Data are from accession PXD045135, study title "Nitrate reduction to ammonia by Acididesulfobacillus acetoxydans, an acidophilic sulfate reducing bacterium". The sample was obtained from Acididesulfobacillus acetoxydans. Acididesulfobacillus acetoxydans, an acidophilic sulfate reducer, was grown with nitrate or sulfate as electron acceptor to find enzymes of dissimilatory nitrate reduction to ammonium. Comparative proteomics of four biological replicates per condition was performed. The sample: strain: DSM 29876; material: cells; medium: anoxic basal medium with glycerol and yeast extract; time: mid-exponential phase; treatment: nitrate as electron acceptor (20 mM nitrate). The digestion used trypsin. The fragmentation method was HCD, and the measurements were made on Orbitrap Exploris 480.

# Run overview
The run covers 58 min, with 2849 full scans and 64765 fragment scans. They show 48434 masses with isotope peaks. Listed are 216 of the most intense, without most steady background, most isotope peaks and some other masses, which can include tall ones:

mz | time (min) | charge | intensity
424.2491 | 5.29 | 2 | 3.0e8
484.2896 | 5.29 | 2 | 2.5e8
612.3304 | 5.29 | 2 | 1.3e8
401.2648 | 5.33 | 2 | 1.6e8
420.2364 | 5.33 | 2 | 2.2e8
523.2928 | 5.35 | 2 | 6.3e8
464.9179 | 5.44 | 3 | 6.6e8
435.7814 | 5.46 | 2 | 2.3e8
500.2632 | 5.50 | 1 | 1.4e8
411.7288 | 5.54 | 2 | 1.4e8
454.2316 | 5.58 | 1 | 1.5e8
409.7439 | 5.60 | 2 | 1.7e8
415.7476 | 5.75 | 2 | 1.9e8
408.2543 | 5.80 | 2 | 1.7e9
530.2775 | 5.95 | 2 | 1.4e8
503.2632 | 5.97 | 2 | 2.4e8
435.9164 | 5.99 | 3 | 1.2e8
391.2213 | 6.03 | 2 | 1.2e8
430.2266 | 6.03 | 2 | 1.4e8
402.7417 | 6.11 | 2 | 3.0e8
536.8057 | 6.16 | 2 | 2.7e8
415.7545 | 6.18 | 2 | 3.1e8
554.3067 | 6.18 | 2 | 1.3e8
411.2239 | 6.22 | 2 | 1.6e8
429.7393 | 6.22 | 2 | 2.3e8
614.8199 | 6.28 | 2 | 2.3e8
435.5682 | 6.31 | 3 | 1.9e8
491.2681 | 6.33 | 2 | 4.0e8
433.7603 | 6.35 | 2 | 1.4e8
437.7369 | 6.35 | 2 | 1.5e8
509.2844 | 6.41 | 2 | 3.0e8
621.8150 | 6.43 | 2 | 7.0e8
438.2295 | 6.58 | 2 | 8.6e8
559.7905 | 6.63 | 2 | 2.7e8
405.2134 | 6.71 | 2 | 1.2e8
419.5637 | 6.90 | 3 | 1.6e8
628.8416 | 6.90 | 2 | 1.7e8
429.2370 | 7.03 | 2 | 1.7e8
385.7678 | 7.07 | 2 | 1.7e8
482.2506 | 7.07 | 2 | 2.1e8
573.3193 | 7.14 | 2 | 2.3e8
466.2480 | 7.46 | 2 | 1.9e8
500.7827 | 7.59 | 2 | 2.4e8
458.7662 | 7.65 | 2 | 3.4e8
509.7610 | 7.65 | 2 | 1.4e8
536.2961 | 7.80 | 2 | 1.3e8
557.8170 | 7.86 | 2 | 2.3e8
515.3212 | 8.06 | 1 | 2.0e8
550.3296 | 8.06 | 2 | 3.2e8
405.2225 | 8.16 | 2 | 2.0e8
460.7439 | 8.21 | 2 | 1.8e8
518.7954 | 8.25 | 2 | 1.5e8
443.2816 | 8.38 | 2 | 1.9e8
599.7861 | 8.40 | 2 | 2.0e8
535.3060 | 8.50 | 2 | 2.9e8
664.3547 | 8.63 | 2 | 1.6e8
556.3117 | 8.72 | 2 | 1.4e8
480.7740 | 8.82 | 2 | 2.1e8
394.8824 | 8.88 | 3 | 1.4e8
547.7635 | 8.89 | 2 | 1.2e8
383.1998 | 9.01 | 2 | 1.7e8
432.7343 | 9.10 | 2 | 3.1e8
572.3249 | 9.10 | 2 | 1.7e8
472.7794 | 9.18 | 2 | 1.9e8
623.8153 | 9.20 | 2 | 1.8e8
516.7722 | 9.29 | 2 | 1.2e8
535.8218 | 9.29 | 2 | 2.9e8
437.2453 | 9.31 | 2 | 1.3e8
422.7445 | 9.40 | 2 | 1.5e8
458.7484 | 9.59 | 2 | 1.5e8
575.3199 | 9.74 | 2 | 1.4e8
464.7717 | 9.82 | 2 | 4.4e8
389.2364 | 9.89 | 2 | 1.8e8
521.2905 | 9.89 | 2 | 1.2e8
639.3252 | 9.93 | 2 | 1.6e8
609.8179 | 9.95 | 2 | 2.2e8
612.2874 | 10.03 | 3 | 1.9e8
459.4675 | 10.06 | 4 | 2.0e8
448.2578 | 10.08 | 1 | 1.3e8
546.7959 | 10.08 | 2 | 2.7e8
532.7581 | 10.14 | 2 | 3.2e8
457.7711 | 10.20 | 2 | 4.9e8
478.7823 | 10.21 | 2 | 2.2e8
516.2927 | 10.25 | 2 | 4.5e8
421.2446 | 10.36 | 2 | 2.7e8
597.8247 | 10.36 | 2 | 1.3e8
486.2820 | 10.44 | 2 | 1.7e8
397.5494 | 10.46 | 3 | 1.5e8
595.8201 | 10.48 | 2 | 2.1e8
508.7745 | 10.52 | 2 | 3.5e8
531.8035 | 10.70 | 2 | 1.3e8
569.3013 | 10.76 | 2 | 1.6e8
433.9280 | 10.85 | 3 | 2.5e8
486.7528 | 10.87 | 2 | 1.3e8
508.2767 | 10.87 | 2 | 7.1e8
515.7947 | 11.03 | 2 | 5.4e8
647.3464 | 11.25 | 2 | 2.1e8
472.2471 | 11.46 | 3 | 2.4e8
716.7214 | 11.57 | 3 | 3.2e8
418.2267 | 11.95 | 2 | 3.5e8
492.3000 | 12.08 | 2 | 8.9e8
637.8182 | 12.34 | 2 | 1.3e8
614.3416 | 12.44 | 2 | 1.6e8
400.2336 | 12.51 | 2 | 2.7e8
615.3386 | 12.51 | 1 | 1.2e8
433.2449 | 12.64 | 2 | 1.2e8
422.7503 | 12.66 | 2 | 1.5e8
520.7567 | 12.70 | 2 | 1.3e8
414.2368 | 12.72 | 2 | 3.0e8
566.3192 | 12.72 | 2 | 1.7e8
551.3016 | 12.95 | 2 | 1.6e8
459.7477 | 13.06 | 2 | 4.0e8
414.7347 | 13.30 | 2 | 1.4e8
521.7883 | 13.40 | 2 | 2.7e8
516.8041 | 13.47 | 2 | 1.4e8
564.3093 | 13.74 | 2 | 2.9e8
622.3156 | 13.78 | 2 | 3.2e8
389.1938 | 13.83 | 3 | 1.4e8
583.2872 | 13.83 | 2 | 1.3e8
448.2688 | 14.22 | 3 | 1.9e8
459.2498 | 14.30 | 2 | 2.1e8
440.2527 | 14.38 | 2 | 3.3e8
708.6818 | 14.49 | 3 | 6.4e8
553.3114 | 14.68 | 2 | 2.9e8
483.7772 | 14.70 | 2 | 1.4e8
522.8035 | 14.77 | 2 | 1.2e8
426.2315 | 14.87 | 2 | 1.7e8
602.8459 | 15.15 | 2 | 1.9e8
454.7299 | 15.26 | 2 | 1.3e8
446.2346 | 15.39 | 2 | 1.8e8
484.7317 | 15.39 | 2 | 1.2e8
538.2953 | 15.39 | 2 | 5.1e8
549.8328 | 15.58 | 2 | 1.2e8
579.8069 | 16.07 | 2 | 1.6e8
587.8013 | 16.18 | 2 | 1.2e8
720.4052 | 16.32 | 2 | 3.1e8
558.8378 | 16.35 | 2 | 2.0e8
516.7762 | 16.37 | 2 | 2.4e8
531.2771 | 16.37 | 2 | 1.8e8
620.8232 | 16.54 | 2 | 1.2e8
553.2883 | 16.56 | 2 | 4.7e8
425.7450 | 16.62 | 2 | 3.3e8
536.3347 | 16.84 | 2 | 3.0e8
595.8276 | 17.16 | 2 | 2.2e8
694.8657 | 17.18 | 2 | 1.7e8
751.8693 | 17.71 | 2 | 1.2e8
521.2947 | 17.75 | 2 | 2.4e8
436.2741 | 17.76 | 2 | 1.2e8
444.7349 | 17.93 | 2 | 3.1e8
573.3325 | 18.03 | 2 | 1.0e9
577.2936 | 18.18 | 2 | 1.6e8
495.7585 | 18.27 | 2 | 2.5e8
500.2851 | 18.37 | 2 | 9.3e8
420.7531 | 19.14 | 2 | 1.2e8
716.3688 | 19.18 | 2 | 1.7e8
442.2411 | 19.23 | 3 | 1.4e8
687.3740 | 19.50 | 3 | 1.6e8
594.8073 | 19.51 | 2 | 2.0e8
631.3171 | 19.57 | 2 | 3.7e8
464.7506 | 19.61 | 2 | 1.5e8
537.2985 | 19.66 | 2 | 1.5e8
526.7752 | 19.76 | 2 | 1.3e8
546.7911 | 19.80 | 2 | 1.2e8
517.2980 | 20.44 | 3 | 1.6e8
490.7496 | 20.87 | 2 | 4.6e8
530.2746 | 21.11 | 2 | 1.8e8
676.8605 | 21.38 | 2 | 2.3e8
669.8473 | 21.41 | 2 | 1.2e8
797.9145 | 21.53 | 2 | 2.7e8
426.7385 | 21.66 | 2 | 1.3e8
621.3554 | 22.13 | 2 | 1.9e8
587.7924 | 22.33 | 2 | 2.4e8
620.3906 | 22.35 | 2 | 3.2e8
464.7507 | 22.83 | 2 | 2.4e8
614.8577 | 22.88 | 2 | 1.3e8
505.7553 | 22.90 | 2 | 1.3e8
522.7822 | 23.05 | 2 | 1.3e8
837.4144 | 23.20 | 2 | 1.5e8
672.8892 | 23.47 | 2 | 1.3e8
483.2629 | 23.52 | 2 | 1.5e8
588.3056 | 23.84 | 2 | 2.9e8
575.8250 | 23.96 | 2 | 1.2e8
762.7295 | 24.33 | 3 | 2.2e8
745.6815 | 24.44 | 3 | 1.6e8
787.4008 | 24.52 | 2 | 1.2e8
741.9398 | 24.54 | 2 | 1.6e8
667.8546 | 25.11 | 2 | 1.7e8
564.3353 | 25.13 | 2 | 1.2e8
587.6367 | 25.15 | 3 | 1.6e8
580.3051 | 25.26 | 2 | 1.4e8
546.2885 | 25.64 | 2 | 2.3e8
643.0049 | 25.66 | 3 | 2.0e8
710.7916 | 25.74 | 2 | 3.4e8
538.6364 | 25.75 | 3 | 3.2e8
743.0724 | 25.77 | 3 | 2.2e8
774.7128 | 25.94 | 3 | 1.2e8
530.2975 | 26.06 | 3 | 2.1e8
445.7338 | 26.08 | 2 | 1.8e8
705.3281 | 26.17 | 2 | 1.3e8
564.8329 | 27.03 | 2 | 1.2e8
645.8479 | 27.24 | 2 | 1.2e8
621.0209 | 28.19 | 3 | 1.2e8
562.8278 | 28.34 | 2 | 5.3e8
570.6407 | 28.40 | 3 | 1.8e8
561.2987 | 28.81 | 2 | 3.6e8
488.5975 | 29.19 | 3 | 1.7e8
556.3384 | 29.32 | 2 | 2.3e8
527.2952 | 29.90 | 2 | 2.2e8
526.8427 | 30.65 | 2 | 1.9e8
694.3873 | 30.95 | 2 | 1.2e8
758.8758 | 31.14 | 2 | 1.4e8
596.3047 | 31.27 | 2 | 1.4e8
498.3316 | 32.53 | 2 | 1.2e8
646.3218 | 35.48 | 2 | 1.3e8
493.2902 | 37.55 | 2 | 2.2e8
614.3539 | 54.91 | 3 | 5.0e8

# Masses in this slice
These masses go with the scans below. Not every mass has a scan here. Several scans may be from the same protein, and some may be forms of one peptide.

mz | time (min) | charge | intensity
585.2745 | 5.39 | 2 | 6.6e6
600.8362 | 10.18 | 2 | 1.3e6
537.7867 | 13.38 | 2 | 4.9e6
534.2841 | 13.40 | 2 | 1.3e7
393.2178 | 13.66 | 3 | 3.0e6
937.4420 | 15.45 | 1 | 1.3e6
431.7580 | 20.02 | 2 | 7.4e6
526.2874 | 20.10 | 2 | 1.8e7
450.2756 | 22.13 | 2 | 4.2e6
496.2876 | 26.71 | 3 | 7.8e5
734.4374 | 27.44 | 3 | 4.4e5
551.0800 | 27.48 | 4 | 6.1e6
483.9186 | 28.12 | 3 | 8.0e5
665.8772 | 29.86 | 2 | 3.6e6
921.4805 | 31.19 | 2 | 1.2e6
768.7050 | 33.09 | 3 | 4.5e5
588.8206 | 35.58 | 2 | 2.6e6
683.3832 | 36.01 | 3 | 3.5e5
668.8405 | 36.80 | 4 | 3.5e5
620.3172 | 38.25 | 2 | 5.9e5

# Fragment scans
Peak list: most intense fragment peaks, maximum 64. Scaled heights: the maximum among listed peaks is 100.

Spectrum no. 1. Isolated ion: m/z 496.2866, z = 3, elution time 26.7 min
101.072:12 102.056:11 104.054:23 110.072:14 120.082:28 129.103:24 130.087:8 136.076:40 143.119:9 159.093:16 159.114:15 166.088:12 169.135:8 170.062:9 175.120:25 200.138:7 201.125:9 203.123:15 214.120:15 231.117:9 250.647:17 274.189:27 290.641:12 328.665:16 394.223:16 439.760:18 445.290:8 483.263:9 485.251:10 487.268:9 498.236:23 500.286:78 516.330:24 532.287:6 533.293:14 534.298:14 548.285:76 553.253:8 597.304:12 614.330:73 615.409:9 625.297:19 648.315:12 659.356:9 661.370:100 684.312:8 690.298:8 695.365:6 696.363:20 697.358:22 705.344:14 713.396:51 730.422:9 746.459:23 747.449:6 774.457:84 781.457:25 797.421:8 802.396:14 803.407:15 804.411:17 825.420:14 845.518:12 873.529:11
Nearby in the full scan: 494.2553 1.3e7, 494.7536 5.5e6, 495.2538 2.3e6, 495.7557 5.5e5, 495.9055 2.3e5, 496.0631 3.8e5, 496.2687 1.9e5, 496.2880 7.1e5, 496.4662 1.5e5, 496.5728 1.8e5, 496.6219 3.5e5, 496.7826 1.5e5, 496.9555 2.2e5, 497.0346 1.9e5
Candidate peptides:
#1 RYIDLIVNPEVR (very strong)
Source protein: Lysine--tRNA ligase (lysS, A0A8S0W1U6)
Assignments:
y1: 175.120
y2: 274.189
y4: 500.286
y4^2: 250.647
y5: 614.330
y6: 713.396
b4: 548.285
b5: 661.370
b6: 774.457
b7: 873.529
y4-NH3: 483.263
y5-NH3: 597.304
y6-NH3: 696.363
b9-NH3^2: 534.298
a6: 746.459
internal-VN: 214.120
imm E: 102.056
imm Y: 136.076

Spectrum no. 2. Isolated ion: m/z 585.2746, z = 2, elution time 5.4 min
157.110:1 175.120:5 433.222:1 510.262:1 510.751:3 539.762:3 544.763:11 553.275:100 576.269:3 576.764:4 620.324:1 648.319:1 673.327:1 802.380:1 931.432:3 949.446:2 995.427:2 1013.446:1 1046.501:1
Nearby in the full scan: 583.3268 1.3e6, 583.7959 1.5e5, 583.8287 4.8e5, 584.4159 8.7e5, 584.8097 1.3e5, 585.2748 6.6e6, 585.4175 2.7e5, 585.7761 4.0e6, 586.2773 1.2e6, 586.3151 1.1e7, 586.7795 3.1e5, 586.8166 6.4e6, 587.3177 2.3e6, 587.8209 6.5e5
Candidate peptides:
#1 RFESQM[Oxidation]AER (strong)
Source protein: Lysine--tRNA ligase (lysS, A0A8S0W1U6)
Assignments:
y1: 175.120
y8: 1013.446
b3: 433.222
b5: 648.319
b8: 995.427
y1-H2O: 157.110
y6-CH4SO: 673.327
y8-CH4SO: 949.446
b8-CH4SO: 931.432
precursor-CH4SO^2: 553.275
precursor-H2O^2: 576.269
precursor-NH3^2: 576.764

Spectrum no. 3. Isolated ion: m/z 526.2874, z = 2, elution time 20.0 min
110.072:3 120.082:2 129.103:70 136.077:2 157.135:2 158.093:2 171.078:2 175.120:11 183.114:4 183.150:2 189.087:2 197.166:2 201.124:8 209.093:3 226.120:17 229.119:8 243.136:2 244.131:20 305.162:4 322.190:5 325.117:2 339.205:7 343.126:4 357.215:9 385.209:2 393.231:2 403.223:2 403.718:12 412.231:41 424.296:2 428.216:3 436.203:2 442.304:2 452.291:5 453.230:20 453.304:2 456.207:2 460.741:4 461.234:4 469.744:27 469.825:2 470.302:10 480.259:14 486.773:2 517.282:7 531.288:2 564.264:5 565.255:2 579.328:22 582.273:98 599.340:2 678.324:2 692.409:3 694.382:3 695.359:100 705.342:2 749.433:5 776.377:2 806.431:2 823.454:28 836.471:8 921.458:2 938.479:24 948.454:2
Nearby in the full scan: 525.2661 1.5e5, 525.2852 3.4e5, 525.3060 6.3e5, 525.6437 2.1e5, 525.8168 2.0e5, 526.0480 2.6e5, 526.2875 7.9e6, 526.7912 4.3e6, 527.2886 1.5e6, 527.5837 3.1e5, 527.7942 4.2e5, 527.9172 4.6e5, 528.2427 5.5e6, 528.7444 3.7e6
Candidate peptides:
#1 LDKIEMFR (very strong)
Source protein: Lysine--tRNA ligase (lysS, A0A8S0W1U6)
Assignments:
y1: 175.120
y2: 322.190
y3: 453.230
y4: 582.273
y5: 695.359
y6: 823.454
y6^2: 412.231
y7: 938.479
y7^2: 469.744
b2: 229.119
b3: 357.215
b4: 470.302
b5: 599.340
y1-NH3: 158.093
y2-NH3: 305.162
y3-NH3: 436.203
y4-H2O: 564.264
y6-NH3: 806.431
y6-H2O^2: 403.223
y6-NH3^2: 403.718
y7-NH3: 921.458
y7-H2O^2: 460.741
y7-NH3^2: 461.234
b3-H2O: 339.205
b4-H2O: 452.291
a2: 201.124
a4: 442.304
precursor-H2O^2: 517.282
internal-IE: 243.136
internal-DK: 244.131
imm F: 120.082
Likely co-fragmented peptide: ESSGIVSFAR (2+), giving y4 480.259, y5 579.328, y6 692.409, y7 749.433, y8 836.471

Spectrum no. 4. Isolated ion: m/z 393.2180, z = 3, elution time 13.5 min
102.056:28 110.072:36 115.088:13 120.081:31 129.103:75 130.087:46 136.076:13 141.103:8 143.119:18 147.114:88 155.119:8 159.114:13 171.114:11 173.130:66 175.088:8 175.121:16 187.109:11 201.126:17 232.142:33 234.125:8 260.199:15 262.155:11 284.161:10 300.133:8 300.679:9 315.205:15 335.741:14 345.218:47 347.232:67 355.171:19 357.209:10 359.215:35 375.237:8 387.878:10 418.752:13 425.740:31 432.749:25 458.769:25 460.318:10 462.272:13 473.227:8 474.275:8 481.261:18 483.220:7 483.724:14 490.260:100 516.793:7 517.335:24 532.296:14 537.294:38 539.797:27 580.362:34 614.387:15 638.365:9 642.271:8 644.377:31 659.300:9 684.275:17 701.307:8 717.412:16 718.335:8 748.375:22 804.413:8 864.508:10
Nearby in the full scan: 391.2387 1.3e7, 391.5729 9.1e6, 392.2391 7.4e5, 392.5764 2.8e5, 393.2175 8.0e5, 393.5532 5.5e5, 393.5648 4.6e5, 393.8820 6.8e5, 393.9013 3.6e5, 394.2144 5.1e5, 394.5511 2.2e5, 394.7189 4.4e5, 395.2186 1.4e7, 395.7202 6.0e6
Candidate peptides:
#1 NFRNEGISIK (very strong)
Source protein: Lysine--tRNA ligase (lysS, A0A8S0W1U6)
Assignments:
y1: 147.114
y2: 260.199
y3: 347.232
y4: 460.318
y5: 517.335
y8^2: 458.769
y9^2: 532.296
b6: 718.335
y1-H2O: 129.103
y1-NH3: 130.087
b6-NH3: 701.307
a2: 234.125
imm E: 102.056
imm F: 120.081

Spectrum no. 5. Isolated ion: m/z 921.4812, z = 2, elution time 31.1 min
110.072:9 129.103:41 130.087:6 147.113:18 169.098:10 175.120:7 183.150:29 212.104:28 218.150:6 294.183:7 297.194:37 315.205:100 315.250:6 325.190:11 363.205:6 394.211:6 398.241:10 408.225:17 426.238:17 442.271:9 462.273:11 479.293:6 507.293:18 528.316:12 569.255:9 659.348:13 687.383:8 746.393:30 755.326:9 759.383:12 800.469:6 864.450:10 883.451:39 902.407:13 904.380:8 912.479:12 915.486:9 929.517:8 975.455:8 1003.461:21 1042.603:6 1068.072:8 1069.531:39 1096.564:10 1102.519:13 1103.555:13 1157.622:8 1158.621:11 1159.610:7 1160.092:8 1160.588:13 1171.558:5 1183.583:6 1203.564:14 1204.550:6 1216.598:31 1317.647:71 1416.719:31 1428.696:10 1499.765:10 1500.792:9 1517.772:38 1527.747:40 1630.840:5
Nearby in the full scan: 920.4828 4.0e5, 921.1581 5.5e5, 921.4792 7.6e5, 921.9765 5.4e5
Candidate peptides: not identified

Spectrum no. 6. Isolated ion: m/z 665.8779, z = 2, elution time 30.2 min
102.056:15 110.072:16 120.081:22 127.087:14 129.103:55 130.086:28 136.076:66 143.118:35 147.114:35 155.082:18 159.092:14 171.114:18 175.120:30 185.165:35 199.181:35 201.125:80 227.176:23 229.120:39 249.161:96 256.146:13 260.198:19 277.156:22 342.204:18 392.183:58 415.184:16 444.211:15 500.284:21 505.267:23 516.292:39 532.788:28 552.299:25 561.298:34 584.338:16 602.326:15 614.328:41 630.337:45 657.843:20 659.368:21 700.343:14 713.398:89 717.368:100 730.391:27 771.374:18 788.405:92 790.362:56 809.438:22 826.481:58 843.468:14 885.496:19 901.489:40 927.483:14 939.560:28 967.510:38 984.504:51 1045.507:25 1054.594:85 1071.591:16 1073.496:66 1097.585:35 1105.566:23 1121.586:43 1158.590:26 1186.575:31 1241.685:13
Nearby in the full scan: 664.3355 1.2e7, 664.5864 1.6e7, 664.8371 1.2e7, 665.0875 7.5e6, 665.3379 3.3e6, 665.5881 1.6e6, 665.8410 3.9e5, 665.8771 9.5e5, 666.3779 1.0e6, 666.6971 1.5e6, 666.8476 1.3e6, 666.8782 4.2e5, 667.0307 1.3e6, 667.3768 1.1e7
Relative to scan 1, the neutral mass is about 156.10 Da lighter. Recurring here: scan 1's y1, y4, y5 and y6. Shifted by that mass: that scan's b4 to 392.183 (b3 here), b5 to 505.267 (b4 here).
Candidate peptides:
#1 YIDLIVNPEVR (very strong)
Source protein: Lysine--tRNA ligase (lysS, A0A8S0W1U6)
Assignments:
y1: 175.120
y4: 500.284
y5: 614.328
y6: 713.398
y7: 826.481
y8: 939.560
y9: 1054.594
y10^2: 584.338
b2: 277.156
b3: 392.183
b4: 505.267
a2: 249.161
internal-IDL: 342.204
imm E: 102.056
imm Y: 136.076

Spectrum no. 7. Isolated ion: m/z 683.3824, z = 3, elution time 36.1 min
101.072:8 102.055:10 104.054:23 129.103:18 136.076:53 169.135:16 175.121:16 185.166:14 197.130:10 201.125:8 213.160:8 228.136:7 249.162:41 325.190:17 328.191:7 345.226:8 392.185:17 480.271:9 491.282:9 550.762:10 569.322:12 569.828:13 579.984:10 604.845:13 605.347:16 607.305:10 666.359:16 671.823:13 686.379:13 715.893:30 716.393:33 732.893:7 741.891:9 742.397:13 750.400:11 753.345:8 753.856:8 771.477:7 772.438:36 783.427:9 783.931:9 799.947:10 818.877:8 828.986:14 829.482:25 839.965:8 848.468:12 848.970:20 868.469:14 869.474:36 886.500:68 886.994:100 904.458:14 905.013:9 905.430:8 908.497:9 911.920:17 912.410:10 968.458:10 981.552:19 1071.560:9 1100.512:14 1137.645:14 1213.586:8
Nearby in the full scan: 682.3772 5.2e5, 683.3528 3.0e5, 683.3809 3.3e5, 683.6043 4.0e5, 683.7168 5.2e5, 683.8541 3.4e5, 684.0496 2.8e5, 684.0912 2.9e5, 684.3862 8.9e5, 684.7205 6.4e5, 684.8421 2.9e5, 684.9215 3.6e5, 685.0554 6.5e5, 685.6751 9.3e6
Candidate peptides:
#1 YIDLIVNPEVRDVFVTR (strong)
Source protein: Lysine--tRNA ligase (lysS, A0A8S0W1U6)
Assignments:
y1: 175.121
y11^2: 666.359
y12^2: 715.893
y13^2: 772.438
y14^2: 828.986
y15^2: 886.500
b3: 392.185
b15^2: 886.994
a2: 249.162
imm E: 102.055
imm Y: 136.076
y12^2 13C: 716.393
y14^2 13C: 829.482
Likely co-fragmented peptide: VIDFGGWEMPVQYAGVIEEHKAVR (4+), giving b2 213.160, b3 328.191, y3 345.226, y7 868.469, y8 981.552, y10 1137.645

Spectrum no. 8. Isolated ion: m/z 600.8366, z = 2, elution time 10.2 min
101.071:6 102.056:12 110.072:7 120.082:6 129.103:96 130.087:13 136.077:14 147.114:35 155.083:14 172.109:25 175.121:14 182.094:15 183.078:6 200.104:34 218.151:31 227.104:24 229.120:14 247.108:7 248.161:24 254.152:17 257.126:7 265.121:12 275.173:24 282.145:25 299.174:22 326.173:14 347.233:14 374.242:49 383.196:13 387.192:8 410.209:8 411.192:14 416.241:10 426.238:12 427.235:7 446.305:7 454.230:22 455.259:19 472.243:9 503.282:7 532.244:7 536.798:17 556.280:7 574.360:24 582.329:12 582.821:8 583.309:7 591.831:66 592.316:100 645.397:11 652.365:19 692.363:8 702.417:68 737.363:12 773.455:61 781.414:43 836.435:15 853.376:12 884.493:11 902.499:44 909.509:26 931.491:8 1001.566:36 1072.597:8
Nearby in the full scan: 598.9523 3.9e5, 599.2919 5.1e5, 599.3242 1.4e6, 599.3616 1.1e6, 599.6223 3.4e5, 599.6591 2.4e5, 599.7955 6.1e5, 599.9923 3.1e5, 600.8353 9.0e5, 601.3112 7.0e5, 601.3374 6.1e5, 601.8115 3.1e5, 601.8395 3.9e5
Candidate peptides:
#1 QAVEAGAGAVVTK (very strong)
Source protein: Dihydroorotate dehydrogenase B (NAD(+)), catalytic subunit (DEACI_1593, A0A8S0X4N5)
Assignments:
y1: 147.114
y2: 248.161
y3: 347.233
y4: 446.305
y6: 574.360
y7: 645.397
y8: 702.417
y9: 773.455
y10: 902.499
y11: 1001.566
y12: 1072.597
b2: 200.104
b3: 299.174
b6: 556.280
y1-H2O: 129.103
y1-NH3: 130.087
y10-H2O: 884.493
b2-H2O: 182.094
b2-NH3: 183.078
b3-NH3: 282.145
b4-H2O: 410.209
b4-NH3: 411.192
b9-H2O: 737.363
b10-H2O: 836.435
a1: 101.071
a2: 172.109
precursor-H2O^2: 591.831
precursor-NH3^2: 592.316
internal-VE: 229.120
internal-AGAG: 257.126
imm E: 102.056

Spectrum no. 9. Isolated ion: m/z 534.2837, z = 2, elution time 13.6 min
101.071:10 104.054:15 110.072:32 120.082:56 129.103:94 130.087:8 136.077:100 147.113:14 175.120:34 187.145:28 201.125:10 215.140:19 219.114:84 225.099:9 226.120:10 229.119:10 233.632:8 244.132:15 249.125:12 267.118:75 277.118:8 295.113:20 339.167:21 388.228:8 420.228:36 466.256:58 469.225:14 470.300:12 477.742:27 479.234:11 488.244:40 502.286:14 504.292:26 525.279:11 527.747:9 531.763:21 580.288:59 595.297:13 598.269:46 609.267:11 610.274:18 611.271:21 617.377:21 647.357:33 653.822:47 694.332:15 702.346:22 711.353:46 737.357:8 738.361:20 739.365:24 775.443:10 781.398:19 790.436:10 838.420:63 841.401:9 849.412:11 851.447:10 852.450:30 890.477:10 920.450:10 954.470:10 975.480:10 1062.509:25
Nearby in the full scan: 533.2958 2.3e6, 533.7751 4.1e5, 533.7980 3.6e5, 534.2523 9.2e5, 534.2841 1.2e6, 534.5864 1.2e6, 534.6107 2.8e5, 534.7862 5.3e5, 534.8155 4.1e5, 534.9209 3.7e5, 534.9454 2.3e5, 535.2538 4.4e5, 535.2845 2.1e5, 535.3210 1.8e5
Relative to scan 3, this peptide measures about 15.99 Da heavier. Recurring here: that scan's b2, b4 and y1. Shifted by that mass, divided by the ion's charge: scan 3's y3 to 469.225, y4 to 598.269, y5 to 711.353, y6^2 to 420.228, y7 to 954.470.
Candidate peptides:
#1 LDKIEM[Oxidation]FR (very strong)
Source protein: Lysine--tRNA ligase (lysS, A0A8S0W1U6)
Assignments:
y1: 175.120
y3: 469.225
y4: 598.269
y5: 711.353
y6^2: 420.228
y7: 954.470
y7^2: 477.742
b2: 229.119
b4: 470.300
y5-CH4SO: 647.357
y5-NH3: 694.332
y6-CH4SO^2: 388.228
y7-CH4SO: 890.477
a2: 201.125
precursor-CH4SO^2: 502.286
precursor-H2O^2: 525.279
imm M: 104.054
imm F: 120.082

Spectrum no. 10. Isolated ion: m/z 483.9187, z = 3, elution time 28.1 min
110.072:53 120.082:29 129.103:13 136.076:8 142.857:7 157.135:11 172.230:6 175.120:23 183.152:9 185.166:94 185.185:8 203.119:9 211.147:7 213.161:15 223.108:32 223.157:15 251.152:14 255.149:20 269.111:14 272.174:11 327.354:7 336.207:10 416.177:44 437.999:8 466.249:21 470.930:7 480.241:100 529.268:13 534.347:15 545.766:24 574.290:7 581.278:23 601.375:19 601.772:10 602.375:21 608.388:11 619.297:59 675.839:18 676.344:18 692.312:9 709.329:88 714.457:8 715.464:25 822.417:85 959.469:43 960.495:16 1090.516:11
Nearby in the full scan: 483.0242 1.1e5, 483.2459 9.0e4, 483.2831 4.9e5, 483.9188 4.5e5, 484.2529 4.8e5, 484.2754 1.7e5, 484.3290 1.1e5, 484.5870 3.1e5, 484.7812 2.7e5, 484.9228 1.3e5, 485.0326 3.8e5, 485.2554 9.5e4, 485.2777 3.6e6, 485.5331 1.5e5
Candidate peptides:
#1 VIFMHIQDFSGR (very strong)
Source protein: Lysine--tRNA ligase (lysS, A0A8S0W1U6)
Assignments:
y1: 175.120
y4: 466.249
y5: 581.278
y6: 709.329
y7: 822.417
y8: 959.469
y8^2: 480.241
y9: 1090.516
y9^2: 545.766
y10^2: 619.297
y11^2: 675.839
b2: 213.161
y6-NH3: 692.312
a2: 185.166
internal-HI-CO: 223.157
internal-HI: 251.152
internal-MH: 269.111
internal-FMH: 416.177
imm H: 110.072
imm F: 120.082
y11^2 13C: 676.344

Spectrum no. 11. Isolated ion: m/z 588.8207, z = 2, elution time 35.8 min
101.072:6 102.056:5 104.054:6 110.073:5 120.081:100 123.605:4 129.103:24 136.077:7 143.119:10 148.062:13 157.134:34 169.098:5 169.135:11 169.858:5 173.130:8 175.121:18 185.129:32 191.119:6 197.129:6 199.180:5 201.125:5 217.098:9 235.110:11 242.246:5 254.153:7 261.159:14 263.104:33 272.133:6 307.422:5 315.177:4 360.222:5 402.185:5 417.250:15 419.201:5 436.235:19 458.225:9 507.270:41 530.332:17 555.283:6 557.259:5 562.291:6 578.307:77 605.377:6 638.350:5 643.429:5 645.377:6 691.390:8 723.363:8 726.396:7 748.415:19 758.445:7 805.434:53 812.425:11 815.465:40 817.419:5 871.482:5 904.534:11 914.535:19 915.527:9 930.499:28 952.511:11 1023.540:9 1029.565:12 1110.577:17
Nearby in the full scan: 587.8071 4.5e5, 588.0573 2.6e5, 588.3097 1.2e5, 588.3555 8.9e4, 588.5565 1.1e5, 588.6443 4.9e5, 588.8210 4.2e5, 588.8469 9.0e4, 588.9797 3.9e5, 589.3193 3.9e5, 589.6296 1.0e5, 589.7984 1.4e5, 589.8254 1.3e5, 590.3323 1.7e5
Candidate peptides:
#1 FDVGDILGVGGK (very strong)
Source protein: Lysine--tRNA ligase (lysS, A0A8S0W1U6)
Assignments:
y3: 261.159
y4: 360.222
y5: 417.250
y6: 530.332
y8: 758.445
y9: 815.465
y10: 914.535
y11: 1029.565
b2: 263.104
b8: 817.419
y1-H2O: 129.103
a2: 235.110
imm F: 120.081
Likely co-fragmented peptide: ALASDPVSAFGGIAAFNR (3+), giving y1 175.121, b2 185.129, y3 436.235, b5 458.225, y4 507.270, b6 555.283, y5 578.307, y6 691.390, y7 748.415, y8 805.434, y9 952.511, y10 1023.540, y11 1110.577

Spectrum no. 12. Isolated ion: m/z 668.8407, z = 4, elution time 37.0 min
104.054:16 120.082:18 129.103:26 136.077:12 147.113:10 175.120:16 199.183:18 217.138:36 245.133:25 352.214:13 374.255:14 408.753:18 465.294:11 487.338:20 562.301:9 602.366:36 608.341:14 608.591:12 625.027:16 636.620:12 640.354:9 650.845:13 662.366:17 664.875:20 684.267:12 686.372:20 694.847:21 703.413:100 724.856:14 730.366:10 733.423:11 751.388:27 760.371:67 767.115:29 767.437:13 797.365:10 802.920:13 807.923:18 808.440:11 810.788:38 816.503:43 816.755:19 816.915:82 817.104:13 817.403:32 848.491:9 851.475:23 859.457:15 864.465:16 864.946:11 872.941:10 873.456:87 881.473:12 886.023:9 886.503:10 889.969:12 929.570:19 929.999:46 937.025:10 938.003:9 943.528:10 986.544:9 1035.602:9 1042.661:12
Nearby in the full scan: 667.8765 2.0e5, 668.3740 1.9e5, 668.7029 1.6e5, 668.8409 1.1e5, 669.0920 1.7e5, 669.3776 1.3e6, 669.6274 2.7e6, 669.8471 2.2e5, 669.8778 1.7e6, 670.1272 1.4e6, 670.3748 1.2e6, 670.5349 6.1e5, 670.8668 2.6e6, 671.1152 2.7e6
Candidate peptides:
#1 THMAQDIIENFADLEGQEVKVAGR with an M+1 precursor (moderate)
Source protein: Lysine--tRNA ligase (lysS, A0A8S0W1U6), if the peptide is right
Assignments:
y1: 175.120
y8: 886.503
y9: 943.528
y12^2: 650.845
y13^2: 686.372
y15^2: 816.915
b6: 684.267
b7: 797.365
y14-NH3^2: 751.388
y15-H2O^2: 807.923
y16-NH3^2: 872.941
imm M: 104.054
imm F: 120.082

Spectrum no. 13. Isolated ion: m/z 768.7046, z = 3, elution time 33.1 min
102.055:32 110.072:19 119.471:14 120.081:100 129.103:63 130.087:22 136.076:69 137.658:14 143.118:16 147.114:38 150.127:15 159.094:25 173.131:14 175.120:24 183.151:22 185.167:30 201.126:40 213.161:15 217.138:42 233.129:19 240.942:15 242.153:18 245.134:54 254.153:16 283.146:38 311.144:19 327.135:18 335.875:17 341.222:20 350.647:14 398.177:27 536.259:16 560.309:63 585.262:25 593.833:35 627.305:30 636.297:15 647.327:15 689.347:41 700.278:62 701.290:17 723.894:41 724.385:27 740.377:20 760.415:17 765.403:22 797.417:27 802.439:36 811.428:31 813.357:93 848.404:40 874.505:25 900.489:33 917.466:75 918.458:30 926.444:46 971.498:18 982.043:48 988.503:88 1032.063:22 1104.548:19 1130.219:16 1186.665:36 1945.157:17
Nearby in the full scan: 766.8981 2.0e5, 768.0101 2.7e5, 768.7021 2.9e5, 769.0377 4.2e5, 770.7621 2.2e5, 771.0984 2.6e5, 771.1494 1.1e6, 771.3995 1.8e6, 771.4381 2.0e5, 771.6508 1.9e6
Candidate peptides:
#1 THM[Oxidation]AQDIIENFADLEGQEVK (very strong)
Source protein: Lysine--tRNA ligase (lysS, A0A8S0W1U6)
Assignments:
y1: 147.114
y5: 560.309
y6: 689.347
y7: 802.439
y8: 917.466
y9: 988.503
b6: 700.278
b6^2: 350.647
b7: 813.357
b8: 926.444
y1-H2O: 129.103
y1-NH3: 130.087
b7-H2O^2: 398.177
imm E: 102.055
imm H: 110.072
imm F: 120.081

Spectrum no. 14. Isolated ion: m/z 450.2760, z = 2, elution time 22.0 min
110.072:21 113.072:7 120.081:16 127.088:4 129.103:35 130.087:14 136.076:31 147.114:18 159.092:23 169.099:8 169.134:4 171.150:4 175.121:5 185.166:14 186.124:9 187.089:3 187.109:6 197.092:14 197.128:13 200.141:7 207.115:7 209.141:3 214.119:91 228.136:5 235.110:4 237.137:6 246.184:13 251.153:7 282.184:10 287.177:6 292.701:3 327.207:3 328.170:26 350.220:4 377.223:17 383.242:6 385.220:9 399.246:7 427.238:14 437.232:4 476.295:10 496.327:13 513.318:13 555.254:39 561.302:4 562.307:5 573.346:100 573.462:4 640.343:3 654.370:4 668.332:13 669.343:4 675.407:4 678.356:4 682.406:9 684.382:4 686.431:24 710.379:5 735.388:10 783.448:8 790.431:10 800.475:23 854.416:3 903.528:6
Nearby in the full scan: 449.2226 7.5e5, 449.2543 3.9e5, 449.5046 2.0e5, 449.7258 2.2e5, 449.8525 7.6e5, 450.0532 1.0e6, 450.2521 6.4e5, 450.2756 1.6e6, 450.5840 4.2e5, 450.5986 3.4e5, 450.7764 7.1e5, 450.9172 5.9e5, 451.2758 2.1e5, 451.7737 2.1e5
Candidate peptides:
#1 VNIPVMVK (very strong)
Source protein: Dihydroorotate dehydrogenase B (NAD(+)), catalytic subunit (DEACI_1593, A0A8S0X4N5)
Assignments:
y1: 147.114
y2: 246.184
y3: 377.223
y4: 476.295
y5: 573.346
y5^2: 287.177
y6: 686.431
y7: 800.475
b2: 214.119
b3: 327.207
b6: 654.370
y1-H2O: 129.103
y1-NH3: 130.087
y7-NH3: 783.448
b2-NH3: 197.092
a2: 186.124
internal-PV-CO: 169.134
internal-PV: 197.128
internal-NI-CO: 200.141
internal-NI: 228.136
internal-PVM: 328.170
internal-PVMV: 427.238
Likely co-fragmented peptide: GRPEDLWLHVK (3+), giving y3 383.242, y4 496.327, b5 555.254, y5 682.406, b7 854.416

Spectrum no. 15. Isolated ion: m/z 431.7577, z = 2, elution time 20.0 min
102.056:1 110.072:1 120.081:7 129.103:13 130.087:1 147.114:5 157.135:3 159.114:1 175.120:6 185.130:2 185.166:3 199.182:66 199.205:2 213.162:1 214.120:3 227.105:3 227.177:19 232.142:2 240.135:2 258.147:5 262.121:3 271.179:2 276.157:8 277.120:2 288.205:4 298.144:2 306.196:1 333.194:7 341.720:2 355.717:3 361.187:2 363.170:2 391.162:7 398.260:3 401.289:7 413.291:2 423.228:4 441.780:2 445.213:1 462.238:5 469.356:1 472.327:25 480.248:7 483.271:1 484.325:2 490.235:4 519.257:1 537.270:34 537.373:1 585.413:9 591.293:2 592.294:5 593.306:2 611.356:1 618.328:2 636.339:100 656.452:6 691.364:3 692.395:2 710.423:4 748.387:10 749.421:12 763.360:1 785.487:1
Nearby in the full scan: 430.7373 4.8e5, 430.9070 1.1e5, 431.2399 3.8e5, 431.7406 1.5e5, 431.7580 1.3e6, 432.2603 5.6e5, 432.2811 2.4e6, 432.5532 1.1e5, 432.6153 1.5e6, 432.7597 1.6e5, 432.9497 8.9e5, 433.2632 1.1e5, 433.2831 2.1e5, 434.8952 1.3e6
Candidate peptides:
#1 LIVGGFEK (very strong)
Source protein: Lysine--tRNA ligase (lysS, A0A8S0W1U6)
Assignments:
y1: 147.114
y2: 276.157
y3: 423.228
y4: 480.248
y5: 537.270
y6: 636.339
y7: 749.421
b2: 227.177
y1-H2O: 129.103
y1-NH3: 130.087
y2-H2O: 258.147
y4-H2O: 462.238
y5-H2O: 519.257
y6-H2O: 618.328
a2: 199.182
internal-IV-CO: 185.166
internal-IV: 213.162
internal-VGG: 214.120
internal-GGF: 262.121
internal-FE: 277.120
internal-VGGF: 361.187
internal-GGFE: 391.162
imm E: 102.056
imm F: 120.081
Likely co-fragmented peptide: GKKVPEALAILR (3+), giving y1 175.120, y2 288.205, y3 401.289, b4 413.291, y4 472.327, y5 585.413, y6 656.452, b7 710.423, y7 785.487

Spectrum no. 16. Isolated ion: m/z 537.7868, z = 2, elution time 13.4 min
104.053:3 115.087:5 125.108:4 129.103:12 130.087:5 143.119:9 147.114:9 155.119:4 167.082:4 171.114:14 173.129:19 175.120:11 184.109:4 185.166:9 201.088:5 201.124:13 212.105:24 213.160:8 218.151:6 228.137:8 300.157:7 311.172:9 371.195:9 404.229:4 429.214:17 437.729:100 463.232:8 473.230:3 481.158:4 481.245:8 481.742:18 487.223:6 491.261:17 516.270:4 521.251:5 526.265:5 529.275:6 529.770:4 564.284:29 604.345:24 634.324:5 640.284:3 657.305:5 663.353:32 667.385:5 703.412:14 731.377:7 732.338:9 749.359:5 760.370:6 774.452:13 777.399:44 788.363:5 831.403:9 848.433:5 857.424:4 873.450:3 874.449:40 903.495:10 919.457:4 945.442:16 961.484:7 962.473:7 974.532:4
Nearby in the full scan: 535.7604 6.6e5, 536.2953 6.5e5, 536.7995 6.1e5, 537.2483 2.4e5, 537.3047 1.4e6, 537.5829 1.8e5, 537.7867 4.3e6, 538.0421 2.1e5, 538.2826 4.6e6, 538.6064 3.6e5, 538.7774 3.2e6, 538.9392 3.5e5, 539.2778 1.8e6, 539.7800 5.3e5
Candidate peptides:
#1 LSPNVTNMAK (very strong)
Source protein: Dihydroorotate dehydrogenase B (NAD(+)), catalytic subunit (DEACI_1593, A0A8S0X4N5)
Assignments:
y1: 147.114
y2: 218.151
y4: 463.232
y5: 564.284
y6: 663.353
y7: 777.399
y8: 874.449
y8^2: 437.729
y9: 961.484
y9^2: 481.245
b2: 201.124
b8: 857.424
y1-H2O: 129.103
y1-NH3: 130.087
y7-NH3: 760.370
y8-NH3^2: 429.214
a2: 173.129
precursor-NH3^2: 529.275
internal-PN-CO: 184.109
internal-PN: 212.105
internal-PNV: 311.172
internal-PNVTN: 526.265
internal-PNVTNM: 657.305
imm M: 104.053

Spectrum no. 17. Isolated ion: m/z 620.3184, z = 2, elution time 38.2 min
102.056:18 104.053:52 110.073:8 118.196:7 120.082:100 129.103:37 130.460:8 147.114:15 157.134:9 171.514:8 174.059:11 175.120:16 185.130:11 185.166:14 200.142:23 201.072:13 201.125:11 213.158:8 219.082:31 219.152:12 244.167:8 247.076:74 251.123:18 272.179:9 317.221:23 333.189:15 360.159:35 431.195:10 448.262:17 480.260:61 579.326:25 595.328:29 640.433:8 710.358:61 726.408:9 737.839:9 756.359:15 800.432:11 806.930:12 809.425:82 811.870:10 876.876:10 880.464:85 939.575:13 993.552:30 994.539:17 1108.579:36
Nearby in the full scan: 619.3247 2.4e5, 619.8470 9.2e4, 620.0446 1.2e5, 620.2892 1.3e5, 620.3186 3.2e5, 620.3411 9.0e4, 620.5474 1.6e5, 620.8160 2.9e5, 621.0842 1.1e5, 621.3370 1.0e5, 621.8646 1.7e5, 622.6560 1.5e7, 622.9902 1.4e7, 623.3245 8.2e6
Candidate peptides:
#1 MDLAVDFMGLK (strong)
Source protein: Dihydroorotate dehydrogenase B (NAD(+)), catalytic subunit (DEACI_1593, A0A8S0X4N5)
Assignments:
y1: 147.114
y3: 317.221
y4: 448.262
y5: 595.328
y6: 710.358
y7: 809.425
y8: 880.464
y9: 993.552
y10: 1108.579
b2: 247.076
b3: 360.159
b4: 431.195
y1-H2O: 129.103
a2: 219.082
internal-LA-CO: 157.134
internal-LA: 185.130
imm M: 104.053
imm F: 120.082

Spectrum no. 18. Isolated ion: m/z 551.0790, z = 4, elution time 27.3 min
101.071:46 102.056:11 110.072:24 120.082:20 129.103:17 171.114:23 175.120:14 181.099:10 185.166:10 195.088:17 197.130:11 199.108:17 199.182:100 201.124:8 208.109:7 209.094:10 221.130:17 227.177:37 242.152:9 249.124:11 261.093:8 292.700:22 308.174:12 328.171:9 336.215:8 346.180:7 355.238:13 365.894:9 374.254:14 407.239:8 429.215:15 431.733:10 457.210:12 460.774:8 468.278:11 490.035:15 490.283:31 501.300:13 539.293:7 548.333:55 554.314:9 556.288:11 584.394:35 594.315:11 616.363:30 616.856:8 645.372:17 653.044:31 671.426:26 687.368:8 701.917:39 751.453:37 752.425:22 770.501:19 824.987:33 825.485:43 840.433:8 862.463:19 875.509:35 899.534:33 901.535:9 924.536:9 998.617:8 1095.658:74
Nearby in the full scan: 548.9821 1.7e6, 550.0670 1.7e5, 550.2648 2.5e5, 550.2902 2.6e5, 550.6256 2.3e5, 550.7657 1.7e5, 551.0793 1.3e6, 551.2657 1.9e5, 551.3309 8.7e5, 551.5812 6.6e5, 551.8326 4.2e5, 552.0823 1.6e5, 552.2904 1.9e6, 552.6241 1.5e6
Candidate peptides:
#1 LIQPTFVIGHPVEVSPLAKR (very strong)
Source protein: Lysine--tRNA ligase (lysS, A0A8S0W1U6)
Assignments:
y1: 175.120
y3: 374.254
y5: 584.394
y5^2: 292.700
y6: 671.426
y6^2: 336.215
y7: 770.501
y8: 899.534
y9: 998.617
y10: 1095.658
y10^2: 548.333
y10^3: 365.894
y11^2: 616.856
y12^2: 645.372
y13^2: 701.917
y13^3: 468.278
y14^2: 751.453
y14^3: 501.300
y15^2: 824.987
y16^2: 875.509
y17^3: 616.363
b2: 227.177
b3: 355.238
a2: 199.182
internal-IG: 171.114
internal-PT-H2O: 181.099
internal-GH: 195.088
internal-PV: 197.130
internal-PT: 199.108
internal-TF-CO: 221.130
internal-IQ: 242.152
internal-TF: 249.124
internal-IGH: 308.174
internal-PTF-H2O: 328.171
internal-PTF: 346.180
imm Q: 101.071
imm E: 102.056
imm H: 110.072
imm F: 120.082
y15^2 13C: 825.485

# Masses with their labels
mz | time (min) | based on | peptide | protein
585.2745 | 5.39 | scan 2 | RFESQM[Oxidation]AER | lysS
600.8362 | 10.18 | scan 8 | QAVEAGAGAVVTK | Dihydroorotate dehydrogenase B (NAD(+)), catalytic subunit (A0A8S0X4N5)
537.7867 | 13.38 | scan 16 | LSPNVTNMAK | Dihydroorotate dehydrogenase B (NAD(+)), catalytic subunit (A0A8S0X4N5)
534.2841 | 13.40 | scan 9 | LDKIEM[Oxidation]FR | lysS
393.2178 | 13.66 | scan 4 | NFRNEGISIK | lysS
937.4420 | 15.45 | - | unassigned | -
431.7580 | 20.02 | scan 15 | LIVGGFEK | lysS
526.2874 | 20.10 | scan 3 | LDKIEMFR | lysS
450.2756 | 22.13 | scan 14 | VNIPVMVK | Dihydroorotate dehydrogenase B (NAD(+)), catalytic subunit (A0A8S0X4N5)
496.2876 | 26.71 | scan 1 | RYIDLIVNPEVR | lysS
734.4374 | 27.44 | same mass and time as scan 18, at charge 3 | LIQPTFVIGHPVEVSPLAKR | lysS
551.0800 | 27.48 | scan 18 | LIQPTFVIGHPVEVSPLAKR | lysS
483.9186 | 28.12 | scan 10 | VIFMHIQDFSGR | lysS
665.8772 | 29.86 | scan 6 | YIDLIVNPEVR | lysS
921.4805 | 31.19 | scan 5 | unassigned | -
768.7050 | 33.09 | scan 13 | THM[Oxidation]AQDIIENFADLEGQEVK | lysS
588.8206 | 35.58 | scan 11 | FDVGDILGVGGK | lysS
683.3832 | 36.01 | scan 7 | YIDLIVNPEVRDVFVTR | lysS
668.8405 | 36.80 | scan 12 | THMAQDIIENFADLEGQEVKVAGR with an M+1 precursor (uncertain) | lysS, if the peptide is right
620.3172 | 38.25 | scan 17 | MDLAVDFMGLK | Dihydroorotate dehydrogenase B (NAD(+)), catalytic subunit (A0A8S0X4N5)

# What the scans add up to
- Scans 1, 2, 3, 4, 6, 7, 9, 10, 11, 13, 15 and 18: 11 peptides of Lysine--tRNA ligase (lysS, A0A8S0W1U6). These scans cover residues 12-19, 33-52, 66-77, 98-109, 152-169, 229-236, 243-252, 365-384 and 420-428 of its 492 residues. Scan 12 may belong here too.
- Scans 8, 14, 16 and 17: 4 peptides of Dihydroorotate dehydrogenase B (NAD(+)), catalytic subunit (DEACI_1593, A0A8S0X4N5). These scans cover residues 7-17, 38-50 and 159-176 of its 377 residues.